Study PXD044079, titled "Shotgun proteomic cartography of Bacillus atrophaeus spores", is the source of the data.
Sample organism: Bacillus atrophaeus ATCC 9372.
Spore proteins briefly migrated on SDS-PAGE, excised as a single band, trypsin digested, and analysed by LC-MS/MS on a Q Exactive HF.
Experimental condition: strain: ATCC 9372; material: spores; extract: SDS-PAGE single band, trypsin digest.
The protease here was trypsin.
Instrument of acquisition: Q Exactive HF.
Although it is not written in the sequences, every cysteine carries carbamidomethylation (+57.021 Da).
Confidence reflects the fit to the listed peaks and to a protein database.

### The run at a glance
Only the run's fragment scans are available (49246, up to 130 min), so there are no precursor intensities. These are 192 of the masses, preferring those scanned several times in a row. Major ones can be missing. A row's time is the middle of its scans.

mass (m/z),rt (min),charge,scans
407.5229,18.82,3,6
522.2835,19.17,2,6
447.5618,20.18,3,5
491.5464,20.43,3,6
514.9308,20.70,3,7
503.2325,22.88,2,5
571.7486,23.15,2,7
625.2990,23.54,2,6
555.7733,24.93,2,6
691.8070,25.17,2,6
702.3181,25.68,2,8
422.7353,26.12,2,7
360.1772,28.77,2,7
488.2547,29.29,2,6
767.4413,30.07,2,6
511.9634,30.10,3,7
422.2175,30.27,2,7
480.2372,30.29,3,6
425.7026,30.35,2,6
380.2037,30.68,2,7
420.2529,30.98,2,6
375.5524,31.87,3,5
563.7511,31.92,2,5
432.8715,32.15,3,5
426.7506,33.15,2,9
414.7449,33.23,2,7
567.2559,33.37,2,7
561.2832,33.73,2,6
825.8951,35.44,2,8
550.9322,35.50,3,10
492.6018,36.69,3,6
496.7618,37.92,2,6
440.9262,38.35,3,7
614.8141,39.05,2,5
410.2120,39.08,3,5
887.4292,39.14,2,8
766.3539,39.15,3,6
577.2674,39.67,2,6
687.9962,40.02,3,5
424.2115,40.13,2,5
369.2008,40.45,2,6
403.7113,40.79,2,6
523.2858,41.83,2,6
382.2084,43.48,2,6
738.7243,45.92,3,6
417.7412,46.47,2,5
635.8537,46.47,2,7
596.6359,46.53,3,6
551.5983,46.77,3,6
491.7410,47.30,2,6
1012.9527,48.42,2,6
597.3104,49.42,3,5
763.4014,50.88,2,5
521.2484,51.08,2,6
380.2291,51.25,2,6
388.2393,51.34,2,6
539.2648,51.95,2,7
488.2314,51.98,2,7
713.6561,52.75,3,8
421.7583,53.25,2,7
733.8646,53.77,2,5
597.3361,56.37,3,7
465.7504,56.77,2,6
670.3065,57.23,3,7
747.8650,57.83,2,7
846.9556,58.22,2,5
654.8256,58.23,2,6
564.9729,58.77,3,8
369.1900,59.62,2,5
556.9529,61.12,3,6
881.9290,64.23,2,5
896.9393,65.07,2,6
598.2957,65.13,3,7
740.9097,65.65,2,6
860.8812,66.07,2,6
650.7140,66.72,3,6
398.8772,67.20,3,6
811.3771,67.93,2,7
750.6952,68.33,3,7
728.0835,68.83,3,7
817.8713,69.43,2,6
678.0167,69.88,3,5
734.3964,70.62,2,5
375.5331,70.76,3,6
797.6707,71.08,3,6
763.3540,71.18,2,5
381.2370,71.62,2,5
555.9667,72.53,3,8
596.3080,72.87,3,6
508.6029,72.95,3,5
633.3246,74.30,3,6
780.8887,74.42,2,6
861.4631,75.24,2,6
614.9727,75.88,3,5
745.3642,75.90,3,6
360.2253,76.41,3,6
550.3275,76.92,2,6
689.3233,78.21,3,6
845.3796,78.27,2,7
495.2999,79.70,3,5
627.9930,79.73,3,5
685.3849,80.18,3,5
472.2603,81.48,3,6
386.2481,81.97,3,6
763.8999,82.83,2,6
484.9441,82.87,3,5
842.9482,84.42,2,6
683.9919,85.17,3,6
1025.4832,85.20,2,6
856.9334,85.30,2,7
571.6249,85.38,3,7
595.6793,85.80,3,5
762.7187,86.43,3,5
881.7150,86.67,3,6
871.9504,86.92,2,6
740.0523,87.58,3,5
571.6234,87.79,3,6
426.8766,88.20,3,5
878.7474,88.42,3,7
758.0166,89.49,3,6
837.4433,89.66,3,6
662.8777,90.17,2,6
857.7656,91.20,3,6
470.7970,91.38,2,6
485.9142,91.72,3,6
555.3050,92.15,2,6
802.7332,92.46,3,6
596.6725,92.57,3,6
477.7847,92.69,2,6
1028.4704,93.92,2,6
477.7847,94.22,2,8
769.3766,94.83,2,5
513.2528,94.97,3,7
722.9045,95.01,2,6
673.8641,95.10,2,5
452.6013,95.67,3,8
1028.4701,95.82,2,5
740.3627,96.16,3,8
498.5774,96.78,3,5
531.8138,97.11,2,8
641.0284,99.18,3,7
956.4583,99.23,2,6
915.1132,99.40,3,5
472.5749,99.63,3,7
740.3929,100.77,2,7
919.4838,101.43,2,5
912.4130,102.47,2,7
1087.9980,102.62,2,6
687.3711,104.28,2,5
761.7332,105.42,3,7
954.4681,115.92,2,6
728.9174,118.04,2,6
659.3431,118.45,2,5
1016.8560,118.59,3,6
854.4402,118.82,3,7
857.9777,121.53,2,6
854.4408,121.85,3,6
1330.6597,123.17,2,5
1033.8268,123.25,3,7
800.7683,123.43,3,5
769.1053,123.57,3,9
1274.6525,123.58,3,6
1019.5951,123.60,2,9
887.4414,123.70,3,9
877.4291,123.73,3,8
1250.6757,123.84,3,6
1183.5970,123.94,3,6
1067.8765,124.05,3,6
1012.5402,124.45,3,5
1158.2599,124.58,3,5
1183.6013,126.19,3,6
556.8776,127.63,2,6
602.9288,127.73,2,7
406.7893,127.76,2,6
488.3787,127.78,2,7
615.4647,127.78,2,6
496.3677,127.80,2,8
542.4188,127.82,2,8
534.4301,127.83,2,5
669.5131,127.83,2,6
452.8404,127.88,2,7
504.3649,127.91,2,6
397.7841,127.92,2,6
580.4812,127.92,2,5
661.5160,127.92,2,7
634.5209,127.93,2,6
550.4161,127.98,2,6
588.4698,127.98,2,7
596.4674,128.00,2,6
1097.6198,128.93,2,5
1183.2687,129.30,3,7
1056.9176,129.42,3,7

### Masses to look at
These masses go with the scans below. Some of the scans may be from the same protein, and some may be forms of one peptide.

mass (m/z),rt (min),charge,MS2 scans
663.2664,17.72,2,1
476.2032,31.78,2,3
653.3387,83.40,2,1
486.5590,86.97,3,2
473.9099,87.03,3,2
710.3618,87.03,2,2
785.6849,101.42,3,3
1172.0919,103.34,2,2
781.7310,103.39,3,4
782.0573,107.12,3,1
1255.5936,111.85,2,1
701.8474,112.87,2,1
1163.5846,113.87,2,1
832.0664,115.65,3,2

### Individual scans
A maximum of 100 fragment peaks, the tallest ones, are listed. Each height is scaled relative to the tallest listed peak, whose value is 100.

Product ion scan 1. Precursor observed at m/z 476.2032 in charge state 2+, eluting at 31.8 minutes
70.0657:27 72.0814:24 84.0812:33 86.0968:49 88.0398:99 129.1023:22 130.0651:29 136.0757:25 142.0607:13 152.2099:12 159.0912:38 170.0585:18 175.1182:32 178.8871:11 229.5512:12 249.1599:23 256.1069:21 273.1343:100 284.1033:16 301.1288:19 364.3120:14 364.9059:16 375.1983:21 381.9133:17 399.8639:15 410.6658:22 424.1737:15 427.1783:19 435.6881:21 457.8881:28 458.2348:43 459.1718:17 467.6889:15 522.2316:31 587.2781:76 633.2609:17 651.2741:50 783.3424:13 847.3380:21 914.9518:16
Peptide candidates:
1) NWEM[Oxidation]AER, probability 99%
Source protein: Stage V sporulation protein AD (BATR1942_09985, A0ABM5LYG5)
Interpreted peaks:
ion	m/z
Imm-W	159.09
y1	175.12
a2	273.13
b2-NH3	284.10
b2	301.13
y3	375.20
y6-NH3++	410.67
y4-CH4SO	458.23
precursor-NH3++	467.69
y4	522.23
y5-CH4SO	587.28
y5-H2O	633.26
y5	651.27

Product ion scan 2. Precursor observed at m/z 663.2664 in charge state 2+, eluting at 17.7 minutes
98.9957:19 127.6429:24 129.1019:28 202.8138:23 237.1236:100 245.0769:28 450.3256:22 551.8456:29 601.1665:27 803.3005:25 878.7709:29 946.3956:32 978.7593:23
Peptide candidates:
1) TYDEMHCNQK, probability 60%
Source protein: Stage V sporulation protein AD (BATR1942_09985, A0ABM5LYG5), if the peptide is right
Interpreted peaks:
ion	m/z
y1-H2O	129.10
a2	237.12
y7	946.40

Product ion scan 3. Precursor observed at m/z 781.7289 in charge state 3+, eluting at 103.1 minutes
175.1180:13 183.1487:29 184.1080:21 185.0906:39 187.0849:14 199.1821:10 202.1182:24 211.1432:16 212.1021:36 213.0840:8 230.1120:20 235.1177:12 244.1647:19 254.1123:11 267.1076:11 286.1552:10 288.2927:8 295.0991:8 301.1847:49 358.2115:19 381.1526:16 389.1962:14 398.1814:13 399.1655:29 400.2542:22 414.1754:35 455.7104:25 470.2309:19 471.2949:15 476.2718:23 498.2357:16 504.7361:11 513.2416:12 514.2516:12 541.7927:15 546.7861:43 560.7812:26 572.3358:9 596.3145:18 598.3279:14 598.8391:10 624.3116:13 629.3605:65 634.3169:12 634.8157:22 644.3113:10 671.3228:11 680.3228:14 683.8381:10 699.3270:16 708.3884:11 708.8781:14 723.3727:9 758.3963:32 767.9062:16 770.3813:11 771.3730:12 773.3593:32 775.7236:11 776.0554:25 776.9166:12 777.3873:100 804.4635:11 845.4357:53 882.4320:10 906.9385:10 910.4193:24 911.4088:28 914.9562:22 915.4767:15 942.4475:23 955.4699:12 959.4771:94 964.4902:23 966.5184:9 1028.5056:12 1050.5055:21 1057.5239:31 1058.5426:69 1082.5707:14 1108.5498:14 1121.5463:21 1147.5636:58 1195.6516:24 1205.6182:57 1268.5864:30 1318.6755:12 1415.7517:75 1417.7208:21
Peptide candidates:
1) QTWVFEHPIFVNSEGTAVGPK, probability 99%
Source protein: Stage V sporulation protein AD (BATR1942_09985, A0ABM5LYG5)
Interpreted peaks:
ion	m/z
internal PI-CO	183.15
a2	202.12
internal PI	211.14
b2-H2O	212.10
b2-NH3	213.08
b2	230.11
internal HP	235.12
y2	244.16
internal EH	267.11
internal WV	286.16
y3	301.18
internal PIF	358.21
b3-H2O	398.18
b3-NH3	399.17
y4	400.25
internal FEH	414.18
b7-H2O++	455.71
y5	471.29
b4-NH3	498.24
b8-NH3++	504.74
b8++	513.24
b9-H2O++	560.78
y6	572.34
y7	629.36
b10-H2O++	634.32
b10-NH3++	634.82
b5-H2O	644.31
b11-H2O++	683.84
y14++	708.39
y8	758.40
y15-H2O++	767.91
b6-H2O	773.36
precursor-H2O+++	775.72
precursor-NH3+++	776.06
y15++	776.92
y9	845.44
b7-H2O	910.42
b7-NH3	911.41
y17++	914.96
y10-NH3	942.45
y10	959.48
y18++	964.49
b19++	1050.51
y19++	1057.52
y11	1058.54
b9-NH3	1121.55
y12	1205.62
b10-NH3	1268.59
y13	1318.68
y14	1415.75

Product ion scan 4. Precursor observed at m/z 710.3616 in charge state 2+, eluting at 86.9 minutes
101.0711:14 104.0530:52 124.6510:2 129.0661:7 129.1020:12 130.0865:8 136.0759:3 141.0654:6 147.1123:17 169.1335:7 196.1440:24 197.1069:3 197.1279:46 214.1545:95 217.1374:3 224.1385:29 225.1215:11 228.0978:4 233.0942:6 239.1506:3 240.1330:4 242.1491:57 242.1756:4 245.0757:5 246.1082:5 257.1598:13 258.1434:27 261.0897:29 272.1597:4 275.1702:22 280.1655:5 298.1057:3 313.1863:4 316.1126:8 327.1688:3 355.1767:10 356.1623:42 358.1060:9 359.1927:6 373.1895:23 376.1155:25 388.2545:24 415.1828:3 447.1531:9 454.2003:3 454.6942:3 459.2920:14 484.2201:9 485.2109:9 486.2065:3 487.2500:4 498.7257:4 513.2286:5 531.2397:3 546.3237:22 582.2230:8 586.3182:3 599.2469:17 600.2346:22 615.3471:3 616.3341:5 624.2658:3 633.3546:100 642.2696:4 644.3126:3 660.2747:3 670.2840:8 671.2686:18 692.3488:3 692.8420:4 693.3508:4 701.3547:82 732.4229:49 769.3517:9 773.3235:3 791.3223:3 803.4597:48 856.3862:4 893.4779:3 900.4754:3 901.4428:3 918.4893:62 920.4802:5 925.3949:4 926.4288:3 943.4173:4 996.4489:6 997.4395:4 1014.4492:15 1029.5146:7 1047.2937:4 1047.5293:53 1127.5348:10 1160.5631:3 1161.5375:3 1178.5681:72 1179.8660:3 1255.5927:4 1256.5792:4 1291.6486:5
Peptide candidates:
1) QLMEDAVSSALQK, probability 99%
Source protein: Stage V sporulation protein AD (BATR1942_09985, A0ABM5LYG5)
Interpreted peaks:
ion	m/z
a1	101.07
Imm-M	104.05
y1-H2O	129.10
y1-NH3	130.09
y1	147.11
a2	214.15
b2-H2O	224.14
b2-NH3	225.12
internal SSA-H2O	228.10
internal ME-CO	233.09
b2	242.15
internal ED	245.08
internal SSA	246.11
y2-H2O	257.16
y2-NH3	258.14
internal ME	261.09
internal SAL	272.16
y2	275.17
internal ALQ	313.19
internal EDA	316.11
b3-H2O	355.18
b3-NH3	356.16
internal MED-H2O	358.11
internal SSAL	359.19
b3	373.19
internal MED	376.12
y3	388.25
internal EDAV	415.18
internal MEDA	447.15
y4	459.29
b4-H2O	484.22
y5	546.32
b5-H2O	599.25
b5-NH3	600.23
y6-H2O	615.35
y6-NH3	616.33
y6	633.35
b6-H2O	670.28
b6-NH3	671.27
precursor-H2O++	701.35
y7	732.42
b7-H2O	769.35
y8	803.46
b8-H2O	856.39
y9-H2O	900.48
y9	918.49
b9-H2O	943.42
b10-H2O	1014.45
y10-H2O	1029.51
y10	1047.53
b11-H2O	1127.53
y11-H2O	1160.56
y11-NH3	1161.54
y11	1178.57
b12-H2O	1255.59
b12-NH3	1256.58
y12	1291.65

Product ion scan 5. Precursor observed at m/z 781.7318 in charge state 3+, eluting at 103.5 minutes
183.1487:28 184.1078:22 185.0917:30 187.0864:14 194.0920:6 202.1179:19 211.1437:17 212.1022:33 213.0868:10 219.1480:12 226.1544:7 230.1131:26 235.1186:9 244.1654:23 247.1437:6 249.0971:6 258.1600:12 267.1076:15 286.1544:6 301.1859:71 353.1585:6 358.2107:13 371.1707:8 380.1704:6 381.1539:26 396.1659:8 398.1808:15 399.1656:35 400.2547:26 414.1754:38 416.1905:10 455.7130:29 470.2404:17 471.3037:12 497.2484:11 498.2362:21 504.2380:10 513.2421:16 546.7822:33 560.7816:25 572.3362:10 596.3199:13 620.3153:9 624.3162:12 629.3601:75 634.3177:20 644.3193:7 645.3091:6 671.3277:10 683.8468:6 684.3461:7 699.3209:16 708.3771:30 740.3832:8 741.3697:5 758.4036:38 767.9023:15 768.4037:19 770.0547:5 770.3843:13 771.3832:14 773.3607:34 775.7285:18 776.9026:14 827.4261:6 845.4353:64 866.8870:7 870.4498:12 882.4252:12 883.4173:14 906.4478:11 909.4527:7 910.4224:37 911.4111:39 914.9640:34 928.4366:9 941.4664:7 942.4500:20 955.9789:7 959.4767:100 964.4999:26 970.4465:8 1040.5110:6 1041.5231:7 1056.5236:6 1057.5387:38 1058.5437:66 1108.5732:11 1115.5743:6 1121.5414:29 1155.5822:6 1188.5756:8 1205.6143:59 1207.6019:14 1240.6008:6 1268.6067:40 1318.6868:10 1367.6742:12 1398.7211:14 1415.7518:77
Same precursor as scan 3 and at about the same time. The peaks in common include scan 3's y12, y13, y14, y14++, y15++, y17++, y18++ and y19++.
Peptide candidates:
1) QTWVFEHPIFVNSEGTAVGPK, probability 99%
Source protein: Stage V sporulation protein AD (BATR1942_09985, A0ABM5LYG5)
Interpreted peaks:
ion	m/z
internal PI-CO	183.15
a2	202.12
internal PI	211.14
b2-H2O	212.10
b2-NH3	213.09
internal VF-CO	219.15
y2-H2O	226.15
b2	230.11
internal HP	235.12
y2	244.17
internal VF	247.14
internal EH-H2O	249.10
internal WV-CO	258.16
internal EH	267.11
internal WV	286.15
y3	301.19
internal PIF	358.21
internal FEH-H2O	396.17
b3-H2O	398.18
b3-NH3	399.17
y4	400.25
internal FEH	414.18
b3	416.19
b7-H2O++	455.71
b4-H2O	497.25
b4-NH3	498.24
b8-H2O++	504.24
b8++	513.24
b9-H2O++	560.78
y6	572.34
y7	629.36
b10-H2O++	634.32
b5-H2O	644.32
b5-NH3	645.31
b11-H2O++	683.85
b11-NH3++	684.35
y14++	708.38
y8-NH3	741.37
y8	758.40
y15-H2O++	767.90
y15-H2O++ M+1	768.40
b6-H2O	773.36
precursor-H2O+++	775.73
y15++	776.90
y9-H2O	827.43
y9	845.44
y17-NH3++	906.45
b7-H2O	910.42
b7-NH3	911.41
y17++	914.96
b7	928.44
y10-H2O	941.47
y10-NH3	942.45
y18-NH3++	955.98
y10	959.48
y18++	964.50
y11-NH3	1041.52
y19++	1057.54
y11	1058.54
b9-NH3	1121.54
y12-NH3	1188.58
y12	1205.61
b10-NH3	1268.61
y13	1318.69
b11-NH3	1367.67
y14-NH3	1398.72
y14	1415.75

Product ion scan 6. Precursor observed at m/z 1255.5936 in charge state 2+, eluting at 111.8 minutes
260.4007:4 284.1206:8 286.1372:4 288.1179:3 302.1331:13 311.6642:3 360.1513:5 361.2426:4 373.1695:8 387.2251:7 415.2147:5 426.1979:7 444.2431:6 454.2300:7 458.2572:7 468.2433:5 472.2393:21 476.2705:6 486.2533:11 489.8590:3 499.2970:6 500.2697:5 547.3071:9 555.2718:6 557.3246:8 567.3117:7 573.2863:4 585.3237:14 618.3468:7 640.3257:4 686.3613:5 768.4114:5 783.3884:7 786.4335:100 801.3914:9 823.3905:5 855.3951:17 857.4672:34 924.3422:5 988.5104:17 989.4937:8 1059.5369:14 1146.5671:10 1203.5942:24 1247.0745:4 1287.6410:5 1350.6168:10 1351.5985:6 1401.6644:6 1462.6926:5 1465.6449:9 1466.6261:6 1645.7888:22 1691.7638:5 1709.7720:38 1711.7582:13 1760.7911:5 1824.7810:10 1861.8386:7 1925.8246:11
Peptide candidates:
1) VSDLGITDPFDM[Oxidation]GSAMAPAAADTIK, probability 99%
Source protein: Stage V sporulation protein AD (BATR1942_09985, A0ABM5LYG5)
Interpreted peaks:
ion	m/z
b3-H2O	284.12
internal DLG	286.14
internal ADT	288.12
b3	302.13
internal DPF	360.15
y3	361.24
internal SDLG	373.17
b4	415.21
internal PAAAD	426.20
a5	444.24
b5-H2O	454.23
y4-H2O	458.26
b5	472.24
y4	476.27
y5	547.31
a6	557.32
b6-H2O	567.31
b6	585.32
y6	618.35
b7	686.36
y8-H2O	768.41
b8-H2O	783.39
y8	786.43
b8	801.39
y17-CH4SO++	823.39
y17++	855.40
y9	857.47
y10	988.51
y11	1059.54
y12	1146.57
y13	1203.59
precursor-NH3++	1247.07
y14	1350.62
y15-CH4SO	1401.66
y15	1465.64
y17-H2O	1691.76
y17	1709.77
y18	1824.78
y19-CH4SO	1861.84
y19	1925.82

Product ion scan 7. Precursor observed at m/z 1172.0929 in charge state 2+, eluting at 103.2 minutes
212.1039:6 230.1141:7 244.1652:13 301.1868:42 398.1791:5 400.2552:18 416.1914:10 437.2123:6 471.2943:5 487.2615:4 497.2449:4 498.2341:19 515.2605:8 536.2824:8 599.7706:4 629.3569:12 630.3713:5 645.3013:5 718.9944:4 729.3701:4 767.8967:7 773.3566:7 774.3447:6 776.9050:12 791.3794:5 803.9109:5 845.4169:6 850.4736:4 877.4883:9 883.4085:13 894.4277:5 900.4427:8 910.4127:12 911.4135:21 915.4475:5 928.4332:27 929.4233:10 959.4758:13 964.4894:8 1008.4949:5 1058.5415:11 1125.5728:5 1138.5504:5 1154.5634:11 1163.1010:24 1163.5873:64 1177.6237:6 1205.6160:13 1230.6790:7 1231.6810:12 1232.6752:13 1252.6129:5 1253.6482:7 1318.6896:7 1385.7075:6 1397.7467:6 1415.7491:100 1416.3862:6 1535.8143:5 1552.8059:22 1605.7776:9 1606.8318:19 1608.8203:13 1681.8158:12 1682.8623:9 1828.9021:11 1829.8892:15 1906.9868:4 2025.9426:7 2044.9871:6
The same neutral mass as scan 5, in a different charge state and at about the same time. The peaks in common include scan 5's y7, y10, y11, y12, y13, y14, y15++ and y18++.
Peptide candidates:
1) QTWVFEHPIFVNSEGTAVGPK, probability 99%
Source protein: Stage V sporulation protein AD (BATR1942_09985, A0ABM5LYG5)
Interpreted peaks:
ion	m/z
b2-H2O	212.10
b2	230.11
y2	244.17
y3	301.19
b3-H2O	398.18
y4	400.26
b3	416.19
y5	471.29
a4	487.26
b4-H2O	497.24
b4-NH3	498.23
b4	515.26
y7	629.36
b5-NH3	645.30
y15-H2O++	767.90
b6-H2O	773.36
b6-NH3	774.34
y15++	776.91
b6	791.38
b7-H2O	910.41
b7-NH3	911.41
b7	928.43
y10	959.48
y18++	964.49
y11	1058.54
b9	1138.55
precursor-H2O++	1163.10
precursor-NH3++	1163.59
y12	1205.62
y13	1318.69
y14-H2O	1397.75
y14	1415.75
y15	1552.81
y17	1828.90
b18-NH3	2025.94

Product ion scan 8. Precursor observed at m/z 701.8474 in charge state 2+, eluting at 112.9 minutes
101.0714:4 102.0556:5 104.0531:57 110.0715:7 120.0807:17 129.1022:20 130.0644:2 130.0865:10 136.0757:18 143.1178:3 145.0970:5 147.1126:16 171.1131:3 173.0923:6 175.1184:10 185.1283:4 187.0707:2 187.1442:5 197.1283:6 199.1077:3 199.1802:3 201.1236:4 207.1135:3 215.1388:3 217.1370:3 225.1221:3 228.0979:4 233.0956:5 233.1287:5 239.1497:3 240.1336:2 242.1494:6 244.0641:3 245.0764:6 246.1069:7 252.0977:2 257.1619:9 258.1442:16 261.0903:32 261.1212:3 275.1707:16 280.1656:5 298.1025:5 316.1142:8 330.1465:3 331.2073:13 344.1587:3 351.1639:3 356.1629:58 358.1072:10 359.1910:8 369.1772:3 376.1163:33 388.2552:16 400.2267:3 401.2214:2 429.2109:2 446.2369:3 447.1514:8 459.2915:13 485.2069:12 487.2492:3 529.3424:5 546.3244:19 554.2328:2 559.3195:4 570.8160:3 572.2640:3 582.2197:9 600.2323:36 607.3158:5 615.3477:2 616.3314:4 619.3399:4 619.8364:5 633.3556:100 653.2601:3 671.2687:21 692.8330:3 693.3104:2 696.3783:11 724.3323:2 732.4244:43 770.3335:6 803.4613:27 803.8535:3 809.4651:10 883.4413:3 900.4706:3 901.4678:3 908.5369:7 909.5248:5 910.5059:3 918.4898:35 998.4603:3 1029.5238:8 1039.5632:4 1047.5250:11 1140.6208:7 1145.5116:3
Against scan 4, this peptide measures about 17.03 Da lighter. The peaks in common include scan 4's y3, y4, y5, y6, y7, y8, y9 and y10. Moved by the same mass: that scan's b2 to 225.12, b3 to 356.16.
Peptide candidates:
1) [Gln->pyro-Glu]-QLMEDAVSSALQK, probability 99%
Source protein: Stage V sporulation protein AD (BATR1942_09985, A0ABM5LYG5)
Interpreted peaks:
ion	m/z
Imm-Q	101.07
Imm-E	102.06
Imm-M	104.05
y1-H2O	129.10
y1-NH3	130.09
internal AV-CO	143.12
y1	147.11
internal AV	171.11
internal AL	185.13
internal DA	187.07
a2	197.13
b2-H2O	207.11
b2	225.12
internal SSA-H2O	228.10
internal ME-CO	233.10
internal LQ	242.15
internal ED	245.08
internal SSA	246.11
y2-H2O	257.16
y2-NH3	258.14
internal ME	261.09
y2	275.17
internal EDA-H2O	298.10
internal EDA	316.11
b3	356.16
internal MED-H2O	358.11
internal SSAL	359.19
internal MED	376.12
y3	388.26
internal MEDA	447.15
y4	459.29
b4	485.21
y5	546.32
b5-H2O	582.22
b5	600.23
y6-H2O	615.35
y6-NH3	616.33
y6	633.36
b6-H2O	653.26
b6	671.27
y7	732.42
b7	770.33
y8	803.46
y9-H2O	900.47
y9-NH3	901.47
y9	918.49
y10-H2O	1029.52
y10	1047.53

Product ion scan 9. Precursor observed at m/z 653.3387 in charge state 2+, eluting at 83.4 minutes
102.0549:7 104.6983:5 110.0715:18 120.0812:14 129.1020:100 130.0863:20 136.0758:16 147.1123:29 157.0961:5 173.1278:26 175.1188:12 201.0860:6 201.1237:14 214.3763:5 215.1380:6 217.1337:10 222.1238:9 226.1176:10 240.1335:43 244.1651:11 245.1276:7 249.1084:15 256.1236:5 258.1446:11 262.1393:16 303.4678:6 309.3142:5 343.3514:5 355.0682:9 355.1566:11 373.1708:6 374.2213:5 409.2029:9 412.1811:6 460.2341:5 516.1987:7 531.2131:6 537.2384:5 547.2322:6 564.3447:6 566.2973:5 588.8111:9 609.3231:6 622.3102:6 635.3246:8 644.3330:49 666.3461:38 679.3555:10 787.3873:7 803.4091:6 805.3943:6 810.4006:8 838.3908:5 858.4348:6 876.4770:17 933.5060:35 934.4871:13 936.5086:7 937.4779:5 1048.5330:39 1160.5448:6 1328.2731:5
Peptide candidates:
1) EKDGPLGSLFDK, probability 99%
Source protein: Stage V sporulation protein AD (BATR1942_09985, A0ABM5LYG5)
Interpreted peaks:
ion	m/z
a1	102.05
Imm-F	120.08
y1-H2O	129.10
y1-NH3	130.09
y1	147.11
internal SL-CO	173.13
internal SL	201.12
b2-H2O	240.13
b2	258.14
y2	262.14
b3-H2O	355.16
b3	373.17
y3	409.20
b4-H2O	412.18
y11++	588.81
y5	609.32
b6-H2O	622.31
precursor-H2O++	644.33
y6	666.35
y8	876.48
y9	933.51
y10	1048.53

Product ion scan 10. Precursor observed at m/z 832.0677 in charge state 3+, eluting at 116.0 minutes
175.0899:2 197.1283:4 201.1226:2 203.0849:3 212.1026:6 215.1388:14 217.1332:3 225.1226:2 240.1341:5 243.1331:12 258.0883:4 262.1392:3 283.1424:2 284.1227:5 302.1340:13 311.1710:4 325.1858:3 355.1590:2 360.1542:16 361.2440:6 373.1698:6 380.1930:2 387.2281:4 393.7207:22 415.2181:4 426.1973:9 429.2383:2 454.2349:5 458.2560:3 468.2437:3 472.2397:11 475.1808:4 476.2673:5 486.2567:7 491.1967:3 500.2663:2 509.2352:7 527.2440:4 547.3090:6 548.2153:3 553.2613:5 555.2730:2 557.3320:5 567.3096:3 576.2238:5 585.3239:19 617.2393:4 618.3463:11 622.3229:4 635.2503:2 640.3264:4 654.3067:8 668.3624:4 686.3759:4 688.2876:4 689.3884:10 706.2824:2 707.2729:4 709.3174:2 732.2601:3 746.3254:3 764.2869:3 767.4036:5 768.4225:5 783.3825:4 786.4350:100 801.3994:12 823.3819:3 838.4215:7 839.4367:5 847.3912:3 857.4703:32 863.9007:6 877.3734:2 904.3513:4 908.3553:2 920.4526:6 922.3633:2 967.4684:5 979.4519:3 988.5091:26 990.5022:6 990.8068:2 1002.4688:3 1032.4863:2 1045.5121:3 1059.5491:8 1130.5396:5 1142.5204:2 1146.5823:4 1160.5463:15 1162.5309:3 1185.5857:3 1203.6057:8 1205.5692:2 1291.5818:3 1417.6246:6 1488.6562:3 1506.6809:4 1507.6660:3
Against scan 6, the neutral mass is about 15.99 Da lighter. Shared peaks include scan 6's y5, y6, y8, y9, y10, y11, y12 and y13. Shifted by that mass, divided by the ion's charge: scan 6's y17++ to 847.39.
Peptide candidates:
1) VSDLGITDPFDMGSAMAPAAADTIK, probability 99%
Source protein: Stage V sporulation protein AD (BATR1942_09985, A0ABM5LYG5)
Interpreted peaks:
ion	m/z
internal AM-CO	175.09
internal IT-H2O	197.13
internal AM	203.08
internal IT	215.14
internal APA	240.13
b3-H2O	284.12
b3	302.13
internal APAA	311.17
internal DPF	360.15
y3	361.24
internal SDLG	373.17
y8++	393.72
b4	415.22
internal PAAAD	426.20
y9++	429.24
b5-H2O	454.23
y4-H2O	458.26
b5	472.24
internal DPFD	475.18
y4	476.27
internal PFDM	491.20
internal PAAADT	527.24
y5	547.31
internal PFDMG	548.22
a6	557.33
b6-H2O	567.31
b6	585.32
y6	618.35
internal PFDMGS	635.25
b7-H2O	668.36
b7	686.38
y7	689.39
y8-H2O	768.42
b8-H2O	783.38
y8	786.44
b8	801.40
y17++	847.39
y9	857.47
y10	988.51
b10	1045.51
y11	1059.55
y12	1146.58
b11	1160.55
y13-H2O	1185.59
y13	1203.61
b12	1291.58
b14-H2O	1417.62
b15-H2O	1488.66
b15	1506.68

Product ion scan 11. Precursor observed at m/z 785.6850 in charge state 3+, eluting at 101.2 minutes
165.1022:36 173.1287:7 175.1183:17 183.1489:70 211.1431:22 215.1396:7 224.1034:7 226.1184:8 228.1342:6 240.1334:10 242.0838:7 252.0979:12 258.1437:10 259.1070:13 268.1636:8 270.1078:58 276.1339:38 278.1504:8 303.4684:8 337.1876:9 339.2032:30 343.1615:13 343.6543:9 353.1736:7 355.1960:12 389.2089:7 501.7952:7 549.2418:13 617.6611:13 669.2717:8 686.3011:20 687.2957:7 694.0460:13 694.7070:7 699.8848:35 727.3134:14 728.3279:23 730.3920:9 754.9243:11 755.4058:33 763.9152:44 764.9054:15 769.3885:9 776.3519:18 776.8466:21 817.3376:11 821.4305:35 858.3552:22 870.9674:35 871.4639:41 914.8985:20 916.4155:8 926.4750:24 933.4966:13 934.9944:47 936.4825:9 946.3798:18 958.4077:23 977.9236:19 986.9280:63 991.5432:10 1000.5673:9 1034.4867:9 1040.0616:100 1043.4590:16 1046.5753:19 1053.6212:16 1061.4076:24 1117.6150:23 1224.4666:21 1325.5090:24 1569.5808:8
Peptide candidates:
1) DGPLGSLFDKTYDEMHCNQK, probability 99%
Source protein: Stage V sporulation protein AD (BATR1942_09985, A0ABM5LYG5)
Interpreted peaks:
ion	m/z
b3-H2O	252.10
y2-NH3	258.14
internal GPL	268.16
b3	270.11
y5++	343.65
internal PLGS	355.20
y3	389.21
y4	549.24
y5-NH3	669.27
y5	686.30
y11++	727.31
y18+++	728.33
b8-H2O	769.39
y6	817.34
y13++	858.36
y14++	914.90
y7	946.38
y15++	958.41
y16-H2O++	977.92
y16++	986.93
y17++	1043.46
y8	1061.41
y9	1224.47
y10	1325.51

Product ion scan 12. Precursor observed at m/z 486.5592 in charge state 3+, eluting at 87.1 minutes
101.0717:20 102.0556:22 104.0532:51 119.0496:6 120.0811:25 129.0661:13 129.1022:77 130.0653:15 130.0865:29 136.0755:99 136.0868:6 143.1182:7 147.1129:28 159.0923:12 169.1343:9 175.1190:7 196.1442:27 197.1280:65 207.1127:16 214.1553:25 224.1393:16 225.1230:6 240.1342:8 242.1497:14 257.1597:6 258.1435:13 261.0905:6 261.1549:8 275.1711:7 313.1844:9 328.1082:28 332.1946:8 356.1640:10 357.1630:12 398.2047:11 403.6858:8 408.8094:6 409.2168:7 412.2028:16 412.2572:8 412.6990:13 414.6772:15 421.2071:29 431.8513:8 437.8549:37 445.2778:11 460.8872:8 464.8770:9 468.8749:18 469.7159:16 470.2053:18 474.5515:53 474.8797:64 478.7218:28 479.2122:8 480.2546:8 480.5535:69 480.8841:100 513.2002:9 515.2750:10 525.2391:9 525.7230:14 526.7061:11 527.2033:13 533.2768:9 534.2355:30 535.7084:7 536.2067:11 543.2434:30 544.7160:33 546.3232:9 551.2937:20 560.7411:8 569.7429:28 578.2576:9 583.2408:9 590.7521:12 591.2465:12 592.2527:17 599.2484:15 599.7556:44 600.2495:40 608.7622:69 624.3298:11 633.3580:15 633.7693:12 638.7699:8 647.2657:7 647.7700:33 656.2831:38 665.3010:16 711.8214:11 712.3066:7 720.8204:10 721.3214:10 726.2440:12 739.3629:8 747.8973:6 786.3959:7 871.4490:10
Against scan 4, the neutral mass is about 37.95 Da heavier. Shared peaks include scan 4's b2, y1, y2, y5 and y6.
Peptide candidates:
1) QLMEDAVSSALQK + a calcium ion in place of two protons (+37.947 Da) (site open), probability 90%
Source protein: Stage V sporulation protein AD (BATR1942_09985, A0ABM5LYG5)
Interpreted peaks:
ion	m/z
a1	101.07
Imm-E	102.06
Imm-M	104.05
y1-H2O	129.10
y1-NH3	130.09
y1	147.11
a2	214.16
b2-H2O	224.14
b2-NH3	225.12
b2	242.15
y2-H2O	257.16
y2-NH3	258.14
y2	275.17
internal ALQ	313.18
b3-NH3	356.16
y9-H2O++	469.72
y9-NH3++	470.21
y9++	478.72
precursor-H2O+++	480.55
precursor-NH3+++	480.88
y10-H2O++	534.24
y10++	543.24
y5	546.32
y11-H2O++	599.76
y11-NH3++	600.25
y11++	608.76
y6	633.36
y12++	665.30
b6	726.24

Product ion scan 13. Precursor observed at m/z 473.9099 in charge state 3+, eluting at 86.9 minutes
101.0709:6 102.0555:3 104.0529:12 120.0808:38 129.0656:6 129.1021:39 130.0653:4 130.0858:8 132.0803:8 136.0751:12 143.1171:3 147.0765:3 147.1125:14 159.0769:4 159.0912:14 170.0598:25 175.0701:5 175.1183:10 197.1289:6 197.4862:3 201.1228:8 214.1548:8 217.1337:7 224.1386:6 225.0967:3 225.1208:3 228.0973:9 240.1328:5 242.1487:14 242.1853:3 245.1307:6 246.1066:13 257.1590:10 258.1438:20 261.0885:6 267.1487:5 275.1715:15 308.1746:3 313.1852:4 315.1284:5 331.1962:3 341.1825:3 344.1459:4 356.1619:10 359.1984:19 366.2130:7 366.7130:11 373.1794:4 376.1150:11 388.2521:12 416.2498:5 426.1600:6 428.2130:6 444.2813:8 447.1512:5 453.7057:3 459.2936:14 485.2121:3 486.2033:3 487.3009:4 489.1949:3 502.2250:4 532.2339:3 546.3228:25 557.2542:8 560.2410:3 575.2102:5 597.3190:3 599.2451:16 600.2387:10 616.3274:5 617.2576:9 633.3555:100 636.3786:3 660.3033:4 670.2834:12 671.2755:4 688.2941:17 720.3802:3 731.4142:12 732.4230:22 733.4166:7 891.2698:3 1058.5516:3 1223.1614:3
Same neutral mass as scan 4, in a different charge state and at about the same time. Recurring here: scan 4's b2, y1, y2, y3, y4, y5, y6 and y7.
Peptide candidates:
1) QLMEDAVSSALQK, probability 99%
Source protein: Stage V sporulation protein AD (BATR1942_09985, A0ABM5LYG5)
Interpreted peaks:
ion	m/z
a1	101.07
Imm-E	102.06
Imm-M	104.05
y1-H2O	129.10
y1-NH3	130.09
internal SS-CO	147.08
y1	147.11
internal SA	159.08
internal SS	175.07
a2	214.15
b2-H2O	224.14
b2-NH3	225.12
internal SSA-H2O	228.10
b2	242.15
internal LM	245.13
internal SSA	246.11
y2-H2O	257.16
y2-NH3	258.14
internal ME	261.09
y2	275.17
y6-H2O++	308.17
internal ALQ	313.19
b3-NH3	356.16
y7++	366.71
internal MED	376.12
y3	388.25
internal MEDA	447.15
y4	459.29
b4	502.23
y5	546.32
b5-H2O	599.25
b5-NH3	600.24
y6-NH3	616.33
b5	617.26
y6	633.36
a6	660.30
b6-H2O	670.28
b6-NH3	671.28
b6	688.29
y7	732.42

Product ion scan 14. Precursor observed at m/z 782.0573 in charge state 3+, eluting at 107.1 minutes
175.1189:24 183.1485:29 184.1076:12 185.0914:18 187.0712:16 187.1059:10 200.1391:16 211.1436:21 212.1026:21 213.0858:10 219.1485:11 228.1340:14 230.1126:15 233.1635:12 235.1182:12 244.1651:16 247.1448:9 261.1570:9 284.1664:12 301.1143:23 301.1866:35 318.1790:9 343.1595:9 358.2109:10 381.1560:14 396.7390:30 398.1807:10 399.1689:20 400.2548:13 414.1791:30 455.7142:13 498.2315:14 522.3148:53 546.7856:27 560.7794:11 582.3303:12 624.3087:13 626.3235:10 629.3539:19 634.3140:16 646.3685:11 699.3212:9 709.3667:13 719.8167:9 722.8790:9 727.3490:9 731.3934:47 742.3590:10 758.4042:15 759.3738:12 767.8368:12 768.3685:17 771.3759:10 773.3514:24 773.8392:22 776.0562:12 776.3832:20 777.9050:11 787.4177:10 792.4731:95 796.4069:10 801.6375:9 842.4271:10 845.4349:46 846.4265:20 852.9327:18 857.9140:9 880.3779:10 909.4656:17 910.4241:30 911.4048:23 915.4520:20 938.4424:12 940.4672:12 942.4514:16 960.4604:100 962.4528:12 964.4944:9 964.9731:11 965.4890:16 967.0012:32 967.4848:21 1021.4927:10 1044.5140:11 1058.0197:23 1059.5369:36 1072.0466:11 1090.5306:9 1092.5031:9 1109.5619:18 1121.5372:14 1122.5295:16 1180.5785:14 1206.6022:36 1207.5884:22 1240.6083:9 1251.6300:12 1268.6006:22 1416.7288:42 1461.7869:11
Against scan 5, this peptide measures about 0.98 Da heavier. Recurring here: scan 5's b2, y2, y3, y4, y7, y8 and y9. Shifted by that mass, divided by the ion's charge: scan 5's y10 to 960.46, y11 to 1059.54, y12 to 1206.60, y14 to 1416.73, y17++ to 915.45.
Peptide candidates:
1) QTWVFEHPIFVN[Deamidated]SEGTAVGPK, probability 99%
Source protein: Stage V sporulation protein AD (BATR1942_09985, A0ABM5LYG5)
Interpreted peaks:
ion	m/z
b2-H2O	212.10
b2-NH3	213.09
internal AVG	228.13
b2	230.11
y2	244.17
y3	301.19
internal PIF	358.21
b3-H2O	398.18
b3-NH3	399.17
y4	400.25
internal FEH	414.18
b7-H2O++	455.71
b4-NH3	498.23
b9-H2O++	560.78
y7	629.35
b10-H2O++	634.31
y8	758.40
b6-H2O	773.35
precursor-H2O+++	776.06
precursor-NH3+++	776.38
y9	845.43
b7-H2O	910.42
b7-NH3	911.40
y17++	915.45
y10-H2O	942.45
y10	960.46
y18++	964.97
y19++	1058.02
y11	1059.54
b20-H2O++	1090.53
b9-NH3	1121.54
y12	1206.60
b10-NH3	1268.60
y14	1416.73

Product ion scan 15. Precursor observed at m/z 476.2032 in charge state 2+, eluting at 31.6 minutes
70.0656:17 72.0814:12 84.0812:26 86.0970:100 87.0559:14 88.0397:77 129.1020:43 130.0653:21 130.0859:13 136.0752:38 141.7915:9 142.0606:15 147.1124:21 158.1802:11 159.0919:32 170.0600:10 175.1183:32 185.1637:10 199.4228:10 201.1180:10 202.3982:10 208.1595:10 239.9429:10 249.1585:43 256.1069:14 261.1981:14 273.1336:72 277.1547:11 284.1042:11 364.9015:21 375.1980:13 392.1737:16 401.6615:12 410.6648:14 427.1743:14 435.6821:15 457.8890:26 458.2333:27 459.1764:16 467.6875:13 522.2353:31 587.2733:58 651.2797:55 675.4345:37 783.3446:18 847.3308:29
Same precursor as scan 1 and at about the same time. Recurring here: scan 1's y1, y3, y4 and y5.
Peptide candidates:
1) NWEM[Oxidation]AER, probability 99%
Source protein: Stage V sporulation protein AD (BATR1942_09985, A0ABM5LYG5)
Interpreted peaks:
ion	m/z
a1	87.06
Imm-W	159.09
y1	175.12
a2	273.13
b2-NH3	284.10
y3	375.20
y6-NH3++	410.66
y4-CH4SO	458.23
precursor-NH3++	467.69
y4	522.24
y5	651.28

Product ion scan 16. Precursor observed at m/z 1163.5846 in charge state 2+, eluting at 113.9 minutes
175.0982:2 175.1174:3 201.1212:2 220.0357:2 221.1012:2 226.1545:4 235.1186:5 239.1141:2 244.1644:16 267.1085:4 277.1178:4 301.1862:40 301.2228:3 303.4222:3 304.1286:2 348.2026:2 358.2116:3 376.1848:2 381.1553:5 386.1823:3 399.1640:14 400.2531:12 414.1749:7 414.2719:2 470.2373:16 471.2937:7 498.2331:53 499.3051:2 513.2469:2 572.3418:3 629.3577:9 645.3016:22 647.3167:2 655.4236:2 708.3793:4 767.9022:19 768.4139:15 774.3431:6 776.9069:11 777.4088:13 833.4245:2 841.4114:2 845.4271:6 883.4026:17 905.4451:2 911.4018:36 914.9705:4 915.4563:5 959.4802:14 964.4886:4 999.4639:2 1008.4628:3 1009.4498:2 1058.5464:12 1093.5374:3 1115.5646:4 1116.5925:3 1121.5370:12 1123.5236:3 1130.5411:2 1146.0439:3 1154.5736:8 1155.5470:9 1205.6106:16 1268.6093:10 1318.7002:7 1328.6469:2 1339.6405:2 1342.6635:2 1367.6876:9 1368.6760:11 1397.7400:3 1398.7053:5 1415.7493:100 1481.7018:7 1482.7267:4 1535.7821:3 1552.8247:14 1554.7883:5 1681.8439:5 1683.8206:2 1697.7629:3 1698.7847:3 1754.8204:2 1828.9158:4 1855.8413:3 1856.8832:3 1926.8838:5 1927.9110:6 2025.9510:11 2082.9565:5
Against scan 3, the neutral mass is about 17.01 Da lighter. The peaks in common include that scan's y11, y12, y13, y14, y14++, y15++, y17++ and y18++.
Peptide candidates:
1) [Gln->pyro-Glu]-QTWVFEHPIFVNSEGTAVGPK, probability 99%
Source protein: Stage V sporulation protein AD (BATR1942_09985, A0ABM5LYG5)
Interpreted peaks:
ion	m/z
y2-H2O	226.15
internal HP	235.12
internal EH-CO	239.11
y2	244.16
internal EH	267.11
internal FE	277.12
y3	301.19
internal HPI	348.20
internal PIF	358.21
internal VFE	376.18
b3-H2O	381.16
b3	399.16
y4	400.25
internal FEH	414.17
a4	470.24
y5	471.29
b4	498.23
internal VFEH	513.25
y6	572.34
y7	629.36
b5	645.30
y14++	708.38
y15-H2O++	767.90
b6	774.34
y15++	776.91
y15++ M+1	777.41
y9	845.43
a7	883.40
b7	911.40
y17++	914.97
y10	959.48
y18++	964.49
b8	1008.46
y11	1058.55
a9	1093.54
b9	1121.54
precursor-H2O++	1154.57
y12	1205.61
b10	1268.61
y13	1318.70
b11	1367.69
y14-H2O	1397.74
y14-NH3	1398.71
y14	1415.75
b12	1481.70
y15-NH3	1535.78
y15	1552.82
y16	1681.84
b14	1697.76
b15	1754.82
y17	1828.92
b16	1855.84
b17	1926.88
b18	2025.95
b19	2082.96

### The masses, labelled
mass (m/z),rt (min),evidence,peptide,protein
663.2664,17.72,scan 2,TYDEMHCNQK (uncertain),"Stage V sporulation protein AD (A0ABM5LYG5), if the peptide is right"
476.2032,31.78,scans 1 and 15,NWEM[Oxidation]AER,Stage V sporulation protein AD (A0ABM5LYG5)
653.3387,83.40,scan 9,EKDGPLGSLFDK,Stage V sporulation protein AD (A0ABM5LYG5)
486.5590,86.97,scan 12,"QLMEDAVSSALQK and a calcium ion in place of two protons (+37.947 Da), position not fixed by the fragments",Stage V sporulation protein AD (A0ABM5LYG5)
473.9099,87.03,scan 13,QLMEDAVSSALQK,Stage V sporulation protein AD (A0ABM5LYG5)
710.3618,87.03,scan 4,QLMEDAVSSALQK,Stage V sporulation protein AD (A0ABM5LYG5)
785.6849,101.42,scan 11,DGPLGSLFDKTYDEMHCNQK,Stage V sporulation protein AD (A0ABM5LYG5)
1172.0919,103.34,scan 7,QTWVFEHPIFVNSEGTAVGPK,Stage V sporulation protein AD (A0ABM5LYG5)
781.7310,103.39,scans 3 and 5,QTWVFEHPIFVNSEGTAVGPK,Stage V sporulation protein AD (A0ABM5LYG5)
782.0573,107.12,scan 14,QTWVFEHPIFVN[Deamidated]SEGTAVGPK,Stage V sporulation protein AD (A0ABM5LYG5)
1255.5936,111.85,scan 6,VSDLGITDPFDM[Oxidation]GSAMAPAAADTIK,Stage V sporulation protein AD (A0ABM5LYG5)
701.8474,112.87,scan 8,[Gln->pyro-Glu]-QLMEDAVSSALQK,Stage V sporulation protein AD (A0ABM5LYG5)
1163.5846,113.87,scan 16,[Gln->pyro-Glu]-QTWVFEHPIFVNSEGTAVGPK,Stage V sporulation protein AD (A0ABM5LYG5)
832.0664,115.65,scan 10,VSDLGITDPFDMGSAMAPAAADTIK,Stage V sporulation protein AD (A0ABM5LYG5)

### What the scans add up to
- Scans 1, 3, 4, 5, 6, 7, 8, 9, 10, 11, 12, 13, 14, 15 and 16: 6 peptides of Stage V sporulation protein AD (BATR1942_09985, A0ABM5LYG5). These scans cover residues 7-69 and 190-214 of its 338 residues. Scan 2 may belong here too.